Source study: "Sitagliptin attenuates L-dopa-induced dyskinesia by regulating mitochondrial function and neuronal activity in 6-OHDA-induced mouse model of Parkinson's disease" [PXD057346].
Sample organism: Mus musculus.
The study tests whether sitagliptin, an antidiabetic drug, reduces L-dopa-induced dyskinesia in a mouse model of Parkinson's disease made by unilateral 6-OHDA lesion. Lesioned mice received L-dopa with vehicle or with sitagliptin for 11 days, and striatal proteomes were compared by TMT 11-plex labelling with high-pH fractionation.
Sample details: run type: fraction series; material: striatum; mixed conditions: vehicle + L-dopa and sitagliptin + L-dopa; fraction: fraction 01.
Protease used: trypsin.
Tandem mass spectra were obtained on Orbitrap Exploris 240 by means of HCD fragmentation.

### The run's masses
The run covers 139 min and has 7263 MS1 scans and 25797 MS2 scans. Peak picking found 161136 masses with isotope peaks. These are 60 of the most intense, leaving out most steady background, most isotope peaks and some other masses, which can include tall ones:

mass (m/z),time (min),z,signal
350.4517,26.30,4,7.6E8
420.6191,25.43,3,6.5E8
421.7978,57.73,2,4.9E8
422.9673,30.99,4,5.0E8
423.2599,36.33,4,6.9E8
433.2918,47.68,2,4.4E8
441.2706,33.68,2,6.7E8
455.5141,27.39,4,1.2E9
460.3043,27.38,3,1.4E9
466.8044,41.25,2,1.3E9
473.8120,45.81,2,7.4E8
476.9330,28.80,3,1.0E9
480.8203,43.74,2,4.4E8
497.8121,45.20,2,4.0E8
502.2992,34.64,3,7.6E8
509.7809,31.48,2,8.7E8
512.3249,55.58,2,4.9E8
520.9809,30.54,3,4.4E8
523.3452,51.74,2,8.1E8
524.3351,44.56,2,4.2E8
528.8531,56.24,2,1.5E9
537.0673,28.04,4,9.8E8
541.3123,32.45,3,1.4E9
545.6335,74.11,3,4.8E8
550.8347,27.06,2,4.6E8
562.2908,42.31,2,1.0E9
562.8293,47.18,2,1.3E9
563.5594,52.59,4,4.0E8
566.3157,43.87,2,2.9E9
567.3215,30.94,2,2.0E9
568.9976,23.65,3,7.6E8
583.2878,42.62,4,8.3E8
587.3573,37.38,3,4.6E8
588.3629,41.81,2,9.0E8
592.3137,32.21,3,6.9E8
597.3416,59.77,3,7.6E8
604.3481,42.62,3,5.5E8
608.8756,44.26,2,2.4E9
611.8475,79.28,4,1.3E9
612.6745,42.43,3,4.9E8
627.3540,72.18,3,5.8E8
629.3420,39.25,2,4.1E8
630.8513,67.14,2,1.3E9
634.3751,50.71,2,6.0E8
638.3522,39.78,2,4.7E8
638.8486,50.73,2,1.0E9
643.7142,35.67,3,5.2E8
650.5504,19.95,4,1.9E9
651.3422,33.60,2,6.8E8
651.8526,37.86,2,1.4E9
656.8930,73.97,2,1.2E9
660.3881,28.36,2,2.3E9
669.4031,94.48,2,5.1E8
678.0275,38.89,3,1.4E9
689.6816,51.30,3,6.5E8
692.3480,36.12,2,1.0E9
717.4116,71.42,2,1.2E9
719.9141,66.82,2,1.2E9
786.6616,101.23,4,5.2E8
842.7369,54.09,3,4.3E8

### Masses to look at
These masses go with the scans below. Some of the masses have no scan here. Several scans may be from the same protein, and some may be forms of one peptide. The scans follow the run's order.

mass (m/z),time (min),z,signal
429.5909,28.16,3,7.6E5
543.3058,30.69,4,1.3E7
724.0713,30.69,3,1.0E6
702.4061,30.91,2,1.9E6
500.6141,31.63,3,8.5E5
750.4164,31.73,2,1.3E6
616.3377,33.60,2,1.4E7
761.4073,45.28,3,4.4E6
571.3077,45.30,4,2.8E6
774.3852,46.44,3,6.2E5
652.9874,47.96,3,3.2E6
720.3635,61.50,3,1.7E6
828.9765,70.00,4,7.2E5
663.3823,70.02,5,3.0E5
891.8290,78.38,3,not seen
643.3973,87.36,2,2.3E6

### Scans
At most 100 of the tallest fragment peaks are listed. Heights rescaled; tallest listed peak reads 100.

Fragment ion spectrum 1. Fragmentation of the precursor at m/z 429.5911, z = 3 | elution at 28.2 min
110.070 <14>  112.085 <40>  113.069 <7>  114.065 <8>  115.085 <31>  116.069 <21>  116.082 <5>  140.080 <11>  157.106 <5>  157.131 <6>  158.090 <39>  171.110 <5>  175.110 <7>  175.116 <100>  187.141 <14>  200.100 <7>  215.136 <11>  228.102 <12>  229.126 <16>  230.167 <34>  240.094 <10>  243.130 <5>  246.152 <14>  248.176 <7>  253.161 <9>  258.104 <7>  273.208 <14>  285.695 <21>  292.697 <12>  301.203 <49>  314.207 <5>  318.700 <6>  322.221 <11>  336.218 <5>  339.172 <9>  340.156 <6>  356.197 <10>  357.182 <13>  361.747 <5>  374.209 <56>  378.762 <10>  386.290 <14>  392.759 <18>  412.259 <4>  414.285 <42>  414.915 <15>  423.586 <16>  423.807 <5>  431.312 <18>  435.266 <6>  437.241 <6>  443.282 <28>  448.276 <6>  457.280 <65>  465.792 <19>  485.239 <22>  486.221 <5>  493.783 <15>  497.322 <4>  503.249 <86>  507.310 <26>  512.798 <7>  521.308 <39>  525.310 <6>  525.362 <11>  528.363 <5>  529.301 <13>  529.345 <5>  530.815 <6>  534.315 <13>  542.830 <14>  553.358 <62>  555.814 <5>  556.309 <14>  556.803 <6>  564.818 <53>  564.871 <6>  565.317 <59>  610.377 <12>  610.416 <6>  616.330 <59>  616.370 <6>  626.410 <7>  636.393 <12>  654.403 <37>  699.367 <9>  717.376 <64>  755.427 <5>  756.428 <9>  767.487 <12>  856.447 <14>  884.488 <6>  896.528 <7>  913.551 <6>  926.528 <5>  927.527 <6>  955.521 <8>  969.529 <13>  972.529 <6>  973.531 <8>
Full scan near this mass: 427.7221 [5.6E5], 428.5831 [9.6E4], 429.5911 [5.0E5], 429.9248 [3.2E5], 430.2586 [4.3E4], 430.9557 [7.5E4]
Call: [TMT6plex]-ALRTLEQAR (prob. 99%)
Protein: Microtubule-actin cross-linking factor 1, isoforms 1/2/3/4 (Macf1, Q9QXZ0)
Ions assigned: 175.116 y(1), 246.152 y(2), 374.209 y(3), 503.249 y(4), 616.330 y(5), 717.376 y(6), 437.241 y(7)^2+, 493.783 y(8)^2+, 301.203 b(1), 414.285 b(2), 285.695 b(3)^2+, 336.218 b(4)^2+, 392.759 b(5)^2+, 913.551 b(6), 457.280 b(6)^2+, 521.308 b(7)^2+, 157.106 y(1)-18, 158.090 y(1)-17, 229.126 y(2)-17, 356.197 y(3)-18, 357.182 y(3)-17, 485.239 y(4)-18, 486.221 y(4)-17, 699.367 y(6)-18, 856.447 y(7)-17, 969.529 y(8)-17, 553.358 b(3)-17, 654.403 b(4)-17, 767.487 b(5)-17, 896.528 b(6)-17, 448.276 b(6)-18^2+, 512.798 b(7)-17^2+, 273.208 a(1), 386.290 a(2), 423.586 precursor-18^3+, 187.141 int TL-28, 200.100 int QA, 215.136 int TL, 240.094 int EQ-18, 243.130 int LE, 258.104 int EQ, 112.085 imm R-17, 230.167 cleaved tag

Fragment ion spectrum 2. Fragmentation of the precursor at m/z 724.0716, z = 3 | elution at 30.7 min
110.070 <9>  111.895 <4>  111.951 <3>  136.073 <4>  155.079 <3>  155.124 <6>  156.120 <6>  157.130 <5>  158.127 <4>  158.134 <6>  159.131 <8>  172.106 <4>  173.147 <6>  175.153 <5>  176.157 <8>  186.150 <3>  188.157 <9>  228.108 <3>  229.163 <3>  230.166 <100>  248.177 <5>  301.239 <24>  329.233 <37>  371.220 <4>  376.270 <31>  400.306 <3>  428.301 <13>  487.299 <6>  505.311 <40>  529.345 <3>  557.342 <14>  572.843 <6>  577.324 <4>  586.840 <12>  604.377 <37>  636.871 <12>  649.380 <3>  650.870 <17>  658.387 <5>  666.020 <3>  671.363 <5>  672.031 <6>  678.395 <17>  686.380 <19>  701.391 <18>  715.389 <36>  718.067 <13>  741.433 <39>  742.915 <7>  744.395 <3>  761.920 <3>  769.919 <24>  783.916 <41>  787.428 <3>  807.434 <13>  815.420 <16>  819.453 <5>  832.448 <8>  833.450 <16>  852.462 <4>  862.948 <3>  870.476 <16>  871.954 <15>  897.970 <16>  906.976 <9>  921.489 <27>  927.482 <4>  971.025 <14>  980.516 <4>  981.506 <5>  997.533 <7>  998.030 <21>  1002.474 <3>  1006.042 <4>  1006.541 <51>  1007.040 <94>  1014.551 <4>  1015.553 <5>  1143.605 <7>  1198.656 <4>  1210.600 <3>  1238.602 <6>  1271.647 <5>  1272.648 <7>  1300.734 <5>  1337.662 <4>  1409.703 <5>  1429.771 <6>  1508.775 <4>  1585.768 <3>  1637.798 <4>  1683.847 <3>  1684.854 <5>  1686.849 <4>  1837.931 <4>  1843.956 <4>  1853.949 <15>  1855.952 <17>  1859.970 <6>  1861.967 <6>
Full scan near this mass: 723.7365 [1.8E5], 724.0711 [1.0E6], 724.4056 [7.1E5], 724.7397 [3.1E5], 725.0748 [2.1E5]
Call: [TMT6plex]-VVEEEK[TMT6plex]QEHVEK[TMT6plex] (prob. 99%)
Protein: Microtubule-actin cross-linking factor 1, isoforms 1/2/3/4 (Macf1, Q9QXZ0)
Ions assigned: 376.270 y(1), 505.311 y(2), 604.377 y(3), 741.433 y(4), 371.220 y(4)^2+, 870.476 y(5), 678.395 y(7)^2+, 742.915 y(8)^2+, 807.434 y(9)^2+, 871.954 y(10)^2+, 921.489 y(11)^2+, 329.233 b(1), 428.301 b(2), 557.342 b(3), 686.380 b(4), 815.420 b(5), 586.840 b(6)^2+, 1300.734 b(7), 650.870 b(7)^2+, 1429.771 b(8), 715.389 b(8)^2+, 783.916 b(9)^2+, 833.450 b(10)^2+, 897.970 b(11)^2+, 487.299 y(2)-18, 852.462 y(5)-18, 980.516 y(6)-18, 981.506 y(6)-17, 862.948 y(10)-18^2+, 301.239 a(1), 400.306 a(2), 529.345 a(3), 658.387 a(4), 787.428 a(5), 718.067 precursor-18^3+, 744.395 int EEK[TMT6plex]Q, 110.070 imm H, 230.166 cleaved tag

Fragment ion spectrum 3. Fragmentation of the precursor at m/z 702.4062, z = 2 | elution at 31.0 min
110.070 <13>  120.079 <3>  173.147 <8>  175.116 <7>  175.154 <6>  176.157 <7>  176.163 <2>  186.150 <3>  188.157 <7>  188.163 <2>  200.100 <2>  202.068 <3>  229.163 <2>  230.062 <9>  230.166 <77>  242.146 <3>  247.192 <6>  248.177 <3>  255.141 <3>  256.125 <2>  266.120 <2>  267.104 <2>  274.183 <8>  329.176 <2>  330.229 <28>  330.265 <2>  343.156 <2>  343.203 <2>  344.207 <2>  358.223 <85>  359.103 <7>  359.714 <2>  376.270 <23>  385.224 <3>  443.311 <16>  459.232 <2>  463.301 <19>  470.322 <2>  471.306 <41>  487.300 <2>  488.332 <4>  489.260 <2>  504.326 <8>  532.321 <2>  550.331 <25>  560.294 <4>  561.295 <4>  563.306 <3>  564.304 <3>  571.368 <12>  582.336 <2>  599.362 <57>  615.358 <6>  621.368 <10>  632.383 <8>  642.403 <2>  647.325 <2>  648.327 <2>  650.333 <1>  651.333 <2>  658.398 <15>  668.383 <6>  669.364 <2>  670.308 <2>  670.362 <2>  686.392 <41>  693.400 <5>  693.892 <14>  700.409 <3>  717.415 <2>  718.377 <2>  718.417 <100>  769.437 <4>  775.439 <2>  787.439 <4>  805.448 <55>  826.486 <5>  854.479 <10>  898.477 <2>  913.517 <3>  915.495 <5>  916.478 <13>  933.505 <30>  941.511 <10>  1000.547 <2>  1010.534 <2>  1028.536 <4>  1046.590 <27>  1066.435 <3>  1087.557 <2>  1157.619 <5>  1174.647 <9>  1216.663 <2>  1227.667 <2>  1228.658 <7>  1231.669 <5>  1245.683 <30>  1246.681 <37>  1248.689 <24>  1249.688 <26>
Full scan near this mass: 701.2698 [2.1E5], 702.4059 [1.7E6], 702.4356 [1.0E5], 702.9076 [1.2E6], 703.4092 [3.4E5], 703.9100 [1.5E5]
Call: [TMT6plex]-QIQSPASSK[TMT6plex] (prob. 99%)
Protein: Microtubule-actin cross-linking factor 1, isoforms 1/2/3/4 (Macf1, Q9QXZ0)
Ions assigned: 376.270 y(1), 463.301 y(2), 550.331 y(3), 621.368 y(4), 718.417 y(5), 359.714 y(5)^2+, 805.448 y(6), 933.505 y(7), 1046.590 y(8), 358.223 b(1), 471.306 b(2), 599.362 b(3), 686.392 b(4), 854.479 b(6), 941.511 b(7), 1028.536 b(8), 532.321 y(3)-18, 700.409 y(5)-18, 787.439 y(6)-18, 915.495 y(7)-18, 916.478 y(7)-17, 582.336 b(3)-17, 668.383 b(4)-18, 669.364 b(4)-17, 1010.534 b(8)-18, 330.229 a(1), 443.311 a(2), 571.368 a(3), 658.398 a(4), 826.486 a(6), 913.517 a(7), 1000.547 a(8), 693.400 precursor-18^2+, 693.892 precursor-17^2+, 242.146 int IQ, 256.125 int SPA, 329.176 int IQS, 343.156 int SPAS, 230.166 cleaved tag

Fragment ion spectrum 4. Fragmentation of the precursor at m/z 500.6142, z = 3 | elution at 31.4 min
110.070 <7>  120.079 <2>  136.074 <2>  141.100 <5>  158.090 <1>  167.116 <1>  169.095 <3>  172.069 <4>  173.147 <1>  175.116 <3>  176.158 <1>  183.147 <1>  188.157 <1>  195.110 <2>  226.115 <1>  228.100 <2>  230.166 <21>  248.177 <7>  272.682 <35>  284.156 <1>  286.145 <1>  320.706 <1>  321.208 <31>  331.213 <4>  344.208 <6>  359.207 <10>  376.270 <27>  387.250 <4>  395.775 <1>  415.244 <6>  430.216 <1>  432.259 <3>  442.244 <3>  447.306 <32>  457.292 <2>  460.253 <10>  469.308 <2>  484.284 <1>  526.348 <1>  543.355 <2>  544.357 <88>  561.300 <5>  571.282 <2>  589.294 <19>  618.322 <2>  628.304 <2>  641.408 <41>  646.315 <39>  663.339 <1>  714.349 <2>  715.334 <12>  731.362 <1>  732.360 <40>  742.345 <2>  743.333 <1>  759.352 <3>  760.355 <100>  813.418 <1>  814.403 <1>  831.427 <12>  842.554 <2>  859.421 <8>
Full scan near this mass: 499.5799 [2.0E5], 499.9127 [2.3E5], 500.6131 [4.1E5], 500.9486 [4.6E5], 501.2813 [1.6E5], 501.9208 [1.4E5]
Call: [TMT6plex]-ETEGNVPPAK[TMT6plex] (prob. 99%)
Protein: Microtubule-actin cross-linking factor 1, isoforms 1/2/3/4 (Macf1, Q9QXZ0)
Ions assigned: 376.270 y(1), 447.306 y(2), 544.357 y(3), 272.682 y(3)^2+, 641.408 y(4), 321.208 y(4)^2+, 359.207 b(1), 460.253 b(2), 589.294 b(3), 646.315 b(4), 760.355 b(5), 859.421 b(6), 526.348 y(3)-18, 442.244 b(2)-18, 571.282 b(3)-18, 628.304 b(4)-18, 742.345 b(5)-18, 743.333 b(5)-17, 331.213 a(1), 432.259 a(2), 561.300 a(3), 618.322 a(4), 732.360 a(5), 831.427 a(6), 141.100 int PA-28, 167.116 int PP-28, 169.095 int PA, 172.069 int GN, 195.110 int PP, 230.166 cleaved tag

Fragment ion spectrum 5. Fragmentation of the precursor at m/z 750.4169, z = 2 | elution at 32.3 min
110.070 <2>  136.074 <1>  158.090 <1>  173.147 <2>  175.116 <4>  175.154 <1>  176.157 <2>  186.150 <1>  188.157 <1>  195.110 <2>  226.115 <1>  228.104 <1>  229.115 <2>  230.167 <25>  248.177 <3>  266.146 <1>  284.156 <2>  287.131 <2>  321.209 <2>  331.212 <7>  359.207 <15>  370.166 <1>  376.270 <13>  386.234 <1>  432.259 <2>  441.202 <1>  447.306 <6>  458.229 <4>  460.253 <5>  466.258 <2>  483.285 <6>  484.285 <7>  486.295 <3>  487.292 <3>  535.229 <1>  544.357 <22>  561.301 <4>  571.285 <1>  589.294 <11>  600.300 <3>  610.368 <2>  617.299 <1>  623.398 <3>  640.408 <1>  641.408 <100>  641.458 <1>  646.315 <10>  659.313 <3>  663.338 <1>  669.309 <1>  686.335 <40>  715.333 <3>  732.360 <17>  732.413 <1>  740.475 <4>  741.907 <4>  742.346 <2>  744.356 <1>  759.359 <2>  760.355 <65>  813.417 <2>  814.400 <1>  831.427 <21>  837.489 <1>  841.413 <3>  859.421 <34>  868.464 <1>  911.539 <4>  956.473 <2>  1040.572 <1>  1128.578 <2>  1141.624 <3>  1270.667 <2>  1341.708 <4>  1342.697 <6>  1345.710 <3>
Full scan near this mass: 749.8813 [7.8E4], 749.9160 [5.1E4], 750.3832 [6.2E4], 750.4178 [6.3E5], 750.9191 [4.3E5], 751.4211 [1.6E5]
Same neutral mass as scan 4, at another charge. Recurring here: that scan's b(3), b(4), b(5), b(6), y(1), y(2), y(3) and y(4).
Call: [TMT6plex]-ETEGNVPPAK[TMT6plex] (prob. 99%)
Protein: Microtubule-actin cross-linking factor 1, isoforms 1/2/3/4 (Macf1, Q9QXZ0)
Ions assigned: 376.270 y(1), 447.306 y(2), 544.357 y(3), 641.408 y(4), 740.475 y(5), 911.539 y(7), 1040.572 y(8), 1141.624 y(9), 359.207 b(1), 460.253 b(2), 589.294 b(3), 646.315 b(4), 760.355 b(5), 859.421 b(6), 956.473 b(7), 623.398 y(4)-18, 837.489 y(6)-17, 571.285 b(3)-18, 742.346 b(5)-18, 841.413 b(6)-18, 331.212 a(1), 432.259 a(2), 561.301 a(3), 732.360 a(5), 831.427 a(6), 741.907 precursor-17^2+, 195.110 int PP, 266.146 int PPA, 230.167 cleaved tag

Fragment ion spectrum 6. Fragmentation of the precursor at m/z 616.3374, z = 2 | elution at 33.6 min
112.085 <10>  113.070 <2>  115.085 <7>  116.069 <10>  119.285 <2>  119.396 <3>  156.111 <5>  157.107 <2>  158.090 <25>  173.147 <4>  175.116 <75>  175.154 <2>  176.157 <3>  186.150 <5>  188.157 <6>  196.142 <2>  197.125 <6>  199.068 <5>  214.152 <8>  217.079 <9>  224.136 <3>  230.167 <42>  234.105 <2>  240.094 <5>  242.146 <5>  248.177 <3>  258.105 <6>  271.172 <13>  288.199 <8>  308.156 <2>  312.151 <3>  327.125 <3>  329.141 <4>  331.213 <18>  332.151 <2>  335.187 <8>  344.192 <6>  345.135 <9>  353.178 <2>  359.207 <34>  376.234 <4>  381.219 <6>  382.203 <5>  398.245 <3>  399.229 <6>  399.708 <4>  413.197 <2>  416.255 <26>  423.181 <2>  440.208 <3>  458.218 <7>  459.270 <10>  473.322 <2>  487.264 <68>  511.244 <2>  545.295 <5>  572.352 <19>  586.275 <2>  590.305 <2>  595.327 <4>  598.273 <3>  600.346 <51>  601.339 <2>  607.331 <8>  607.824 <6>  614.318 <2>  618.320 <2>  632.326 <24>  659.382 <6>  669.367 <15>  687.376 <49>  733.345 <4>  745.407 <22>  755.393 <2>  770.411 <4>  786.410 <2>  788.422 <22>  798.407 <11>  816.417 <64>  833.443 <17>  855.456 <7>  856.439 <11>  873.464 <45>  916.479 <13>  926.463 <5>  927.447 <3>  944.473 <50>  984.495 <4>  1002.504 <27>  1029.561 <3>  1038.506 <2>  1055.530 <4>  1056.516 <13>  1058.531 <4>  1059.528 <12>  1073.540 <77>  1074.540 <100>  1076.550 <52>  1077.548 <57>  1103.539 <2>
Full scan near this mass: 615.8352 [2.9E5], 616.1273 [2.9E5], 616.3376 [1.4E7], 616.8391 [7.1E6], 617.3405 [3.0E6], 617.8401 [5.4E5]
Call: [TMT6plex]-EQISEQLR (prob. 99%)
Protein: Microtubule-actin cross-linking factor 1, isoforms 1/2/3/4 (Macf1, Q9QXZ0)
Ions assigned: 175.116 y(1), 288.199 y(2), 416.255 y(3), 545.295 y(4), 632.326 y(5), 745.407 y(6), 873.464 y(7), 359.207 b(1), 487.264 b(2), 600.346 b(3), 687.376 b(4), 816.417 b(5), 944.473 b(6), 157.107 y(1)-18, 158.090 y(1)-17, 271.172 y(2)-17, 398.245 y(3)-18, 399.229 y(3)-17, 614.318 y(5)-18, 308.156 y(5)-17^2+, 855.456 y(7)-18, 856.439 y(7)-17, 669.367 b(4)-18, 798.407 b(5)-18, 926.463 b(6)-18, 927.447 b(6)-17, 331.213 a(1), 459.270 a(2), 572.352 a(3), 659.382 a(4), 788.422 a(5), 916.479 a(6), 607.331 precursor-18^2+, 607.824 precursor-17^2+, 199.068 int SE-18, 214.152 int QI-28, 217.079 int SE, 240.094 int EQ-18, 242.146 int QI, 258.105 int EQ, 327.125 int SEQ-18, 345.135 int SEQ, 458.218 int QISE, 112.085 imm R-17, 230.167 cleaved tag

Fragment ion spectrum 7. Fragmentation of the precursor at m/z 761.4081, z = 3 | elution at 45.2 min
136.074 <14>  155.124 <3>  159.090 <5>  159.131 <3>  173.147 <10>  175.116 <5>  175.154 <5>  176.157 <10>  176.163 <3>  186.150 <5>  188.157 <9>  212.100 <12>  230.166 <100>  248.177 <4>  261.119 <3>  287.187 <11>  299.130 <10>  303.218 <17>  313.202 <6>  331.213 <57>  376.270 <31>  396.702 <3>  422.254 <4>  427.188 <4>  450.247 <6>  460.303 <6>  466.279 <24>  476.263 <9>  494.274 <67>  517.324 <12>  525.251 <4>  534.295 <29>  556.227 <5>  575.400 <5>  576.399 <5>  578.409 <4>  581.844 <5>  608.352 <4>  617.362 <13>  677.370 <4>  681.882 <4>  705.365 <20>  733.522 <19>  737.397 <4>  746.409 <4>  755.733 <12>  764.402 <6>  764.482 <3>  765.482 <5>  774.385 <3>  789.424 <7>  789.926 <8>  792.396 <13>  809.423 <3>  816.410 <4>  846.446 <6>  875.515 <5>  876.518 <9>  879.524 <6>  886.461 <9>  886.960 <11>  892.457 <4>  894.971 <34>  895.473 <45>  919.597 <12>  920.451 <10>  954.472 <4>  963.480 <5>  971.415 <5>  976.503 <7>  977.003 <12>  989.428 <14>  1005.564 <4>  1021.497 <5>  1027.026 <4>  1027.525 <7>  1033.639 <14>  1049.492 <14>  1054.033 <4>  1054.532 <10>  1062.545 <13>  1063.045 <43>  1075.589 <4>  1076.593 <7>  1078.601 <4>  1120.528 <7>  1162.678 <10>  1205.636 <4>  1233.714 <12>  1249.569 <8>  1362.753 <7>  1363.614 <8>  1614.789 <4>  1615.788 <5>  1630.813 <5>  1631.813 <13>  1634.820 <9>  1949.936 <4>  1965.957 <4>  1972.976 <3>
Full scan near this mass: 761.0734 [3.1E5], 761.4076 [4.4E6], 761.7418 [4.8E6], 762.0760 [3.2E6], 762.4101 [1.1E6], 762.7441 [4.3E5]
Call: [TMT6plex]-TYPNSQEAENWK[TMT6plex]K[TMT6plex] (prob. 99%)
Protein: Microtubule-actin cross-linking factor 1, isoforms 1/2/3/4 (Macf1, Q9QXZ0)
Ions assigned: 376.270 y(1), 733.522 y(2), 919.597 y(3), 460.303 y(3)^2+, 1033.639 y(4), 517.324 y(4)^2+, 1162.678 y(5), 581.844 y(5)^2+, 1233.714 y(6), 617.362 y(6)^2+, 1362.753 y(7), 681.882 y(7)^2+, 789.424 y(9)^2+, 846.446 y(10)^2+, 894.971 y(11)^2+, 976.503 y(12)^2+, 331.213 b(1), 494.274 b(2), 705.365 b(4), 792.396 b(5), 920.451 b(6), 1049.492 b(7), 1120.528 b(8), 1249.569 b(9), 1363.614 b(10), 608.352 y(6)-18^2+, 737.397 y(8)-17^2+, 886.461 y(11)-17^2+, 476.263 b(2)-18, 774.385 b(5)-18, 303.218 a(1), 466.279 a(2), 677.370 a(4), 764.402 a(5), 892.457 a(6), 1021.497 a(7), 755.733 precursor-17^3+, 212.100 int PN, 261.119 int YP, 299.130 int PNS, 427.188 int PNSQ, 556.227 int PNSQE, 136.074 imm Y, 159.090 imm W, 230.166 cleaved tag, 789.926 y(9)^2+ M+1, 886.960 y(11)-17^2+ M+1, 895.473 y(11)^2+ M+1, 977.003 y(12)^2+ M+1

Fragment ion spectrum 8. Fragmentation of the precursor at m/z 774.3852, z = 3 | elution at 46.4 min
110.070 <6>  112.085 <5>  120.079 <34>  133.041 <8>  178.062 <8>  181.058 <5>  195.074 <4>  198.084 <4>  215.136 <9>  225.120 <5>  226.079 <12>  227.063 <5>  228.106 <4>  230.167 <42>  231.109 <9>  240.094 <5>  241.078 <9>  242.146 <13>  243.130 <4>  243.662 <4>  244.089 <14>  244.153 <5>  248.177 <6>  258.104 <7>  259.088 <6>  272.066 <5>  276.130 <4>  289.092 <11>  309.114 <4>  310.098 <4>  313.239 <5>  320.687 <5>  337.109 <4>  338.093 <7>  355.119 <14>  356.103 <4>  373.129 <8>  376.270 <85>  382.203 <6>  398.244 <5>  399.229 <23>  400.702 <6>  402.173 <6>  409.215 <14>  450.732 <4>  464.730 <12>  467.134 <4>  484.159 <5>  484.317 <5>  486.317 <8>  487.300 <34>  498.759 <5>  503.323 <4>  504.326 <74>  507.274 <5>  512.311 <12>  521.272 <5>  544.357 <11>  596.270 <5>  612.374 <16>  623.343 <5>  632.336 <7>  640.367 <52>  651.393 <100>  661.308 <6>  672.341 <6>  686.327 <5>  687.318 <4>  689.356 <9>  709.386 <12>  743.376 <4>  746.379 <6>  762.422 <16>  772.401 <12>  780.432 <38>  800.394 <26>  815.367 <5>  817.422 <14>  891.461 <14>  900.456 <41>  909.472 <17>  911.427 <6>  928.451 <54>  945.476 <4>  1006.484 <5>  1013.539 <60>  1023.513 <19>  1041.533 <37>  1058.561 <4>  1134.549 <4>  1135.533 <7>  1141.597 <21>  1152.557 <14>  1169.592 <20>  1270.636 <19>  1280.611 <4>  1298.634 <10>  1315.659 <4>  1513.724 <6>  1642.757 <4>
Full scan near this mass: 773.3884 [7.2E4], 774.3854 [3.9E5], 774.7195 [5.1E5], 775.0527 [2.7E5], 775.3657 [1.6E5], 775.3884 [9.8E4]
Call: LERLQC[Carbamidomethyl]QLQENEEFQK[TMT6plex] (prob. 99%)
Protein: Microtubule-actin cross-linking factor 1, isoforms 1/2/3/4 (Macf1, Q9QXZ0)
Ions assigned: 376.270 y(1), 504.326 y(2), 651.393 y(3), 780.432 y(4), 909.472 y(5), 1023.513 y(6), 1152.557 y(7), 1280.611 y(8), 243.130 b(2), 399.229 b(3), 512.311 b(4), 640.367 b(5), 320.687 b(5)^2+, 800.394 b(6), 400.702 b(6)^2+, 928.451 b(7), 464.730 b(7)^2+, 1041.533 b(8), 521.272 b(8)^2+, 1169.592 b(9), 1298.634 b(10), 486.317 y(2)-18, 487.300 y(2)-17, 244.153 y(2)-17^2+, 762.422 y(4)-18, 891.461 y(5)-18, 1006.484 y(6)-17, 1134.549 y(7)-18, 1135.533 y(7)-17, 225.120 b(2)-18, 382.203 b(3)-17, 623.343 b(5)-17, 911.427 b(7)-17, 215.136 a(2), 484.317 a(4), 612.374 a(5), 772.401 a(6), 900.456 a(7), 1013.539 a(8), 1141.597 a(9), 1270.636 a(10), 226.079 int EN-18, 240.094 int QE-18, 241.078 int EE-18, 242.146 int LQ, 244.089 int EN, 258.104 int QE, 259.088 int EE, 276.130 int FQ, 289.092 int QC[Carbamidomethyl], 355.119 int ENE-18, 373.129 int ENE, 398.244 int RLQ, 402.173 int LQC[Carbamidomethyl], 112.085 imm R-17, 120.079 imm F, 133.041 imm C(cam), 230.167 cleaved tag

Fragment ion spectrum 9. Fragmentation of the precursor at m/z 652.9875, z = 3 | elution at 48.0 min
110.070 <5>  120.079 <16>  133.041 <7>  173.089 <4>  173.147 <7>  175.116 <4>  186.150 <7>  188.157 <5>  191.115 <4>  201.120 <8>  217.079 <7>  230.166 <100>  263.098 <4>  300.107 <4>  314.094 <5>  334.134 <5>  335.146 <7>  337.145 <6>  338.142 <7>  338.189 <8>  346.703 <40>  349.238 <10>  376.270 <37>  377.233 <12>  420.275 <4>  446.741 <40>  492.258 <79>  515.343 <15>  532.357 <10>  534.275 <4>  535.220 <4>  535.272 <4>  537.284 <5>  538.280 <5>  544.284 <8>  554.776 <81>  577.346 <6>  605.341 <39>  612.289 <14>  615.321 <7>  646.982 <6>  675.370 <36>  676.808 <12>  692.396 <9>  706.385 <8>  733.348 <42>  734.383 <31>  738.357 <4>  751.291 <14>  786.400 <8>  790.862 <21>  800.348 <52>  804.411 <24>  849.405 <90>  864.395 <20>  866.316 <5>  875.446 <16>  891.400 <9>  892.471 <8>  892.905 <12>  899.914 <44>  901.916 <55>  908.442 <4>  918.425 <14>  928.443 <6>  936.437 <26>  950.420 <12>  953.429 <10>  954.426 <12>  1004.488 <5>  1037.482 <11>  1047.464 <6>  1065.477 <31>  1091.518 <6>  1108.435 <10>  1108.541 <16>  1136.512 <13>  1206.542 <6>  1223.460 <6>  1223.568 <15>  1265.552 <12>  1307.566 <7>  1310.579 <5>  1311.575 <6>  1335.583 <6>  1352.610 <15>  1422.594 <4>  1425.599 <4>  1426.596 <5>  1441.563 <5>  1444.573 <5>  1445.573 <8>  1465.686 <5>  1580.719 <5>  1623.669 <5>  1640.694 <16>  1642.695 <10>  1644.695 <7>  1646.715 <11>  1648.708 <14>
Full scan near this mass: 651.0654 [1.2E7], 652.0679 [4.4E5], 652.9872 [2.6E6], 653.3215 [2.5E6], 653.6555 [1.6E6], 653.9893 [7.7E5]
Call: [TMT6plex]-FDIEDSEAEC[Carbamidomethyl]RK[TMT6plex] (prob. 99%)
Protein: Microtubule-actin cross-linking factor 1, isoforms 1/2/3/4 (Macf1, Q9QXZ0)
Ions assigned: 376.270 y(1), 692.396 y(3), 346.703 y(3)^2+, 892.471 y(5), 446.741 y(5)^2+, 1108.541 y(7), 554.776 y(7)^2+, 1223.568 y(8), 612.289 y(8)^2+, 1352.610 y(9), 676.808 y(9)^2+, 1465.686 y(10), 733.348 y(10)^2+, 1580.719 y(11), 790.862 y(11)^2+, 377.233 b(1), 492.258 b(2), 605.341 b(3), 734.383 b(4), 849.405 b(5), 936.437 b(6), 1065.477 b(7), 1136.512 b(8), 1265.552 b(9), 515.343 y(2)-17, 675.370 y(3)-17, 338.189 y(3)-17^2+, 804.411 y(4)-17, 875.446 y(5)-17, 1004.488 y(6)-17, 1091.518 y(7)-17, 1206.542 y(8)-17, 1335.583 y(9)-17, 918.425 b(6)-18, 1047.464 b(7)-18, 349.238 a(1), 577.346 a(3), 706.385 a(4), 908.442 a(6), 1037.482 a(7), 646.982 precursor-18^3+, 217.079 int SE, 120.079 imm F, 133.041 imm C(cam), 230.166 cleaved tag

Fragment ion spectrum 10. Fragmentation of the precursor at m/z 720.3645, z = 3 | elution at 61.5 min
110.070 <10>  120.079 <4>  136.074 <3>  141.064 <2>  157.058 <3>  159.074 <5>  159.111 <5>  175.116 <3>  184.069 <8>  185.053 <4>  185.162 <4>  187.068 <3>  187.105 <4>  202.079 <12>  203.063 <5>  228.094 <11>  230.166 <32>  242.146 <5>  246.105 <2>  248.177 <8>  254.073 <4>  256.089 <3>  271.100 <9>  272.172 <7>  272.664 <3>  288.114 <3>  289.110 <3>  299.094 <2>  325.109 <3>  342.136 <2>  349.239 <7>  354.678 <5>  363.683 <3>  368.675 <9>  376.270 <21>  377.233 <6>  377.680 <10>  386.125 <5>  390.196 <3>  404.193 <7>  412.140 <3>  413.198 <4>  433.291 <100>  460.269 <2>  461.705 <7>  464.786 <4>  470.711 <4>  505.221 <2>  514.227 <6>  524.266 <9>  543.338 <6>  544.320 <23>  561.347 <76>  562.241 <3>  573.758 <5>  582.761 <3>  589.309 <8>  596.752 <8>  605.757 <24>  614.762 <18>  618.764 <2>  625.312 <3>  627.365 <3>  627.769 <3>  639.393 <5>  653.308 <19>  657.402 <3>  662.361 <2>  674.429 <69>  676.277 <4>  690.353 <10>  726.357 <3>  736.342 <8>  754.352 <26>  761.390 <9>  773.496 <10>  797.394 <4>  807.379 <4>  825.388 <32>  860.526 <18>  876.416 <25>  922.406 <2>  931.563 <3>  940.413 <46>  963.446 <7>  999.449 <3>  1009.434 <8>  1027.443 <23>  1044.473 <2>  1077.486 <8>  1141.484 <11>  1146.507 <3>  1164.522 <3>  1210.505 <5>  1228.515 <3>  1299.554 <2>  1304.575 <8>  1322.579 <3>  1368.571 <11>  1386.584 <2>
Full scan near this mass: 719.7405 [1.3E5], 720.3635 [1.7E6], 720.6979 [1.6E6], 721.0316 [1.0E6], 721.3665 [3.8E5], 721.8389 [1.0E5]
Call: [TMT6plex]-FM[Oxidation]ETADSNSASVLQGK[TMT6plex] (prob. 99%)
Protein: Microtubule-actin cross-linking factor 1, isoforms 1/2/3/4 (Macf1, Q9QXZ0)
Ions assigned: 376.270 y(1), 433.291 y(2), 561.347 y(3), 674.429 y(4), 773.496 y(5), 860.526 y(6), 931.563 y(7), 377.233 b(1), 524.266 b(2), 653.308 b(3), 754.352 b(4), 825.388 b(5), 940.413 b(6), 1027.443 b(7), 1141.484 b(8), 1228.515 b(9), 1299.554 b(10), 1386.584 b(11), 543.338 y(3)-18, 544.320 y(3)-17, 272.664 y(3)-17^2+, 657.402 y(4)-17, 460.269 b(2)-64, 589.309 b(3)-64, 690.353 b(4)-64, 736.342 b(4)-18, 761.390 b(5)-64, 807.379 b(5)-18, 876.416 b(6)-64, 922.406 b(6)-18, 963.446 b(7)-64, 1009.434 b(7)-18, 1077.486 b(8)-64, 1164.522 b(9)-64, 1210.505 b(9)-18, 1322.579 b(11)-64, 1368.571 b(11)-18, 349.239 a(1), 625.312 a(3), 726.357 a(4), 797.394 a(5), 999.449 a(7), 141.064 int SA-18, 159.074 int SA, 159.111 int SV-28, 184.069 int SN-18, 185.053 int DS-18, 187.068 int AD, 187.105 int SV, 202.079 int SN, 203.063 int DS, 228.094 int SAS-18, 242.146 int LQ, 246.105 int SAS, 271.100 int SNS-18, 288.114 int TAD, 289.110 int SNS, 120.079 imm F, 230.166 cleaved tag

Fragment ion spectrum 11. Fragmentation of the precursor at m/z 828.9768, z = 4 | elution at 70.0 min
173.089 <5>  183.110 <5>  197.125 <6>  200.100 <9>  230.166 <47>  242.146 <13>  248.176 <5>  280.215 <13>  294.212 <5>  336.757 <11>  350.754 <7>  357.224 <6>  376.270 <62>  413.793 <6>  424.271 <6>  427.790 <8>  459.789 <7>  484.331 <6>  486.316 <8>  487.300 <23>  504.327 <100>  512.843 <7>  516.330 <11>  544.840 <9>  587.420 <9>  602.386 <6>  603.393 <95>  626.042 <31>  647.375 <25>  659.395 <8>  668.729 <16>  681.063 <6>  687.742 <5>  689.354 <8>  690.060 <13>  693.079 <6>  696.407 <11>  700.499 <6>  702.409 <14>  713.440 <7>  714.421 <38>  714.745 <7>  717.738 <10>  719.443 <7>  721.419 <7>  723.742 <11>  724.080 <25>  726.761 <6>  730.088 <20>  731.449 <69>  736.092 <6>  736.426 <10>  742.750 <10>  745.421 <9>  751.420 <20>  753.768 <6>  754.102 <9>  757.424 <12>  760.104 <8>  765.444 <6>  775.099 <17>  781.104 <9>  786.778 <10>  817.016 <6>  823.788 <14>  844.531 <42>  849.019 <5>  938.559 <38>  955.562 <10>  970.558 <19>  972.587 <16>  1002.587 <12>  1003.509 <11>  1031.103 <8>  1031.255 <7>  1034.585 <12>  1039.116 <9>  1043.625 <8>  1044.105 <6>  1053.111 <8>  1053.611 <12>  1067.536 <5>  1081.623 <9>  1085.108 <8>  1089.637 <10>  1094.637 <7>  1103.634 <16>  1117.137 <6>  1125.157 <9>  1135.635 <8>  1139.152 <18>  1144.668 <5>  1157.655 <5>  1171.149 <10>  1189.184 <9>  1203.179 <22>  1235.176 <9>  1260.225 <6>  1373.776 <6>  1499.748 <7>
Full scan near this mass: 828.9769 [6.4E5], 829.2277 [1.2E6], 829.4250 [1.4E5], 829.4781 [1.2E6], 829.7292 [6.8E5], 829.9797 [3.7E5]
Call: [TMT6plex]-K[TMT6plex]LM[Oxidation]ALGPIRLEQDQTTAQLQVQK[TMT6plex] (prob. 99%)
Protein: Microtubule-actin cross-linking factor 1, isoforms 1/2/3/4 (Macf1, Q9QXZ0)
Ions assigned: 376.270 y(1), 504.327 y(2), 603.393 y(3), 731.449 y(4), 844.531 y(5), 972.587 y(6), 1043.625 y(7), 1144.668 y(8), 1373.776 y(10), 587.420 b(1), 294.212 b(1)^2+, 700.499 b(2), 350.754 b(2)^2+, 424.271 b(3)^2+, 459.789 b(4)^2+, 516.330 b(5)^2+, 544.840 b(6)^2+, 849.019 b(11)^2+, 970.558 b(13)^2+, 647.375 b(13)^3+, 1034.585 b(14)^2+, 690.060 b(14)^3+, 1085.108 b(15)^2+, 723.742 b(15)^3+, 1135.635 b(16)^2+, 757.424 b(16)^3+, 1171.149 b(17)^2+, 781.104 b(17)^3+, 1235.176 b(18)^2+, 823.788 b(18)^3+, 486.316 y(2)-18, 487.300 y(2)-17, 713.440 y(4)-18, 714.421 y(4)-17, 955.562 y(6)-17, 719.443 b(9)-17^2+, 173.089 int TA, 200.100 int AQ, 242.146 int QL, 230.166 cleaved tag, 724.080 b(15)^3+ M+1

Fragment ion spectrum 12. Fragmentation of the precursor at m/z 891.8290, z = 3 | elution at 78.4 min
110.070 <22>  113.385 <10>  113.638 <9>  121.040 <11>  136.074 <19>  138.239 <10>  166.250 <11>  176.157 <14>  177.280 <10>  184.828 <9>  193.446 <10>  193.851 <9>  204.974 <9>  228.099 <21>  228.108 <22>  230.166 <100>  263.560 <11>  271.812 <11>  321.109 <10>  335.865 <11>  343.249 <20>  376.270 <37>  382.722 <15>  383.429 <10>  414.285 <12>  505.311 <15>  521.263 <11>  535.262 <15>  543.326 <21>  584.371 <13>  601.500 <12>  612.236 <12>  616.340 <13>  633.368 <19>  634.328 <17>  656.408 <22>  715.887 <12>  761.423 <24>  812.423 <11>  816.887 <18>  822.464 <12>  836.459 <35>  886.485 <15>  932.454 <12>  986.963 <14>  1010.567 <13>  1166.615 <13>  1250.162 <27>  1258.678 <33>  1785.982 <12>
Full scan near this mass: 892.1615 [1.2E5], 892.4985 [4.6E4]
Call: [TMT6plex]-LAELSQRFQQLQLQQQEK[TMT6plex] (prob. 99%)
Protein: Microtubule-actin cross-linking factor 1, isoforms 1/2/3/4 (Macf1, Q9QXZ0)
Ions assigned: 376.270 y(1), 505.311 y(2), 633.368 y(3), 761.423 y(4), 343.249 b(1), 414.285 b(2), 543.326 b(3), 656.408 b(4), 715.887 b(10)^2+, 836.459 b(12)^2+, 616.340 y(3)-17, 1010.567 b(7)-17, 230.166 cleaved tag

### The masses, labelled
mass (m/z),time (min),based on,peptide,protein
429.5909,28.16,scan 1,[TMT6plex]-ALRTLEQAR,Macf1
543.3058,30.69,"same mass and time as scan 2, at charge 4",[TMT6plex]-VVEEEK[TMT6plex]QEHVEK[TMT6plex],Macf1
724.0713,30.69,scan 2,[TMT6plex]-VVEEEK[TMT6plex]QEHVEK[TMT6plex],Macf1
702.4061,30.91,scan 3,[TMT6plex]-QIQSPASSK[TMT6plex],Macf1
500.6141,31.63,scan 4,[TMT6plex]-ETEGNVPPAK[TMT6plex],Macf1
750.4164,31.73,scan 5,[TMT6plex]-ETEGNVPPAK[TMT6plex],Macf1
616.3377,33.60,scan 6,[TMT6plex]-EQISEQLR,Macf1
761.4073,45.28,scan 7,[TMT6plex]-TYPNSQEAENWK[TMT6plex]K[TMT6plex],Macf1
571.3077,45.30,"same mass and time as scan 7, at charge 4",[TMT6plex]-TYPNSQEAENWK[TMT6plex]K[TMT6plex],Macf1
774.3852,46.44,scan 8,LERLQC[Carbamidomethyl]QLQENEEFQK[TMT6plex],Macf1
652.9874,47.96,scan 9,[TMT6plex]-FDIEDSEAEC[Carbamidomethyl]RK[TMT6plex],Macf1
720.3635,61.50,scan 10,[TMT6plex]-FM[Oxidation]ETADSNSASVLQGK[TMT6plex],Macf1
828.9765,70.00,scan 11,[TMT6plex]-K[TMT6plex]LM[Oxidation]ALGPIRLEQDQTTAQLQVQK[TMT6plex],Macf1
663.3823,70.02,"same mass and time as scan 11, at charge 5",[TMT6plex]-K[TMT6plex]LM[Oxidation]ALGPIRLEQDQTTAQLQVQK[TMT6plex],Macf1
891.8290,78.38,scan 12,[TMT6plex]-LAELSQRFQQLQLQQQEK[TMT6plex],Macf1
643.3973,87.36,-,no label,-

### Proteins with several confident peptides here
- Scans 1, 2, 3, 4, 5, 6, 7, 8, 9, 10, 11 and 12: 11 peptides of Microtubule-actin cross-linking factor 1, isoforms 1/2/3/4 (Macf1, Q9QXZ0). These scans cover residues 1070-1078, 1419-1430, 1505-1512, 4141-4174, 4307-4316, 4499-4511, 4790-4805, 5138-5149, 5512-5520 and 5652-5674 of its 7354 residues.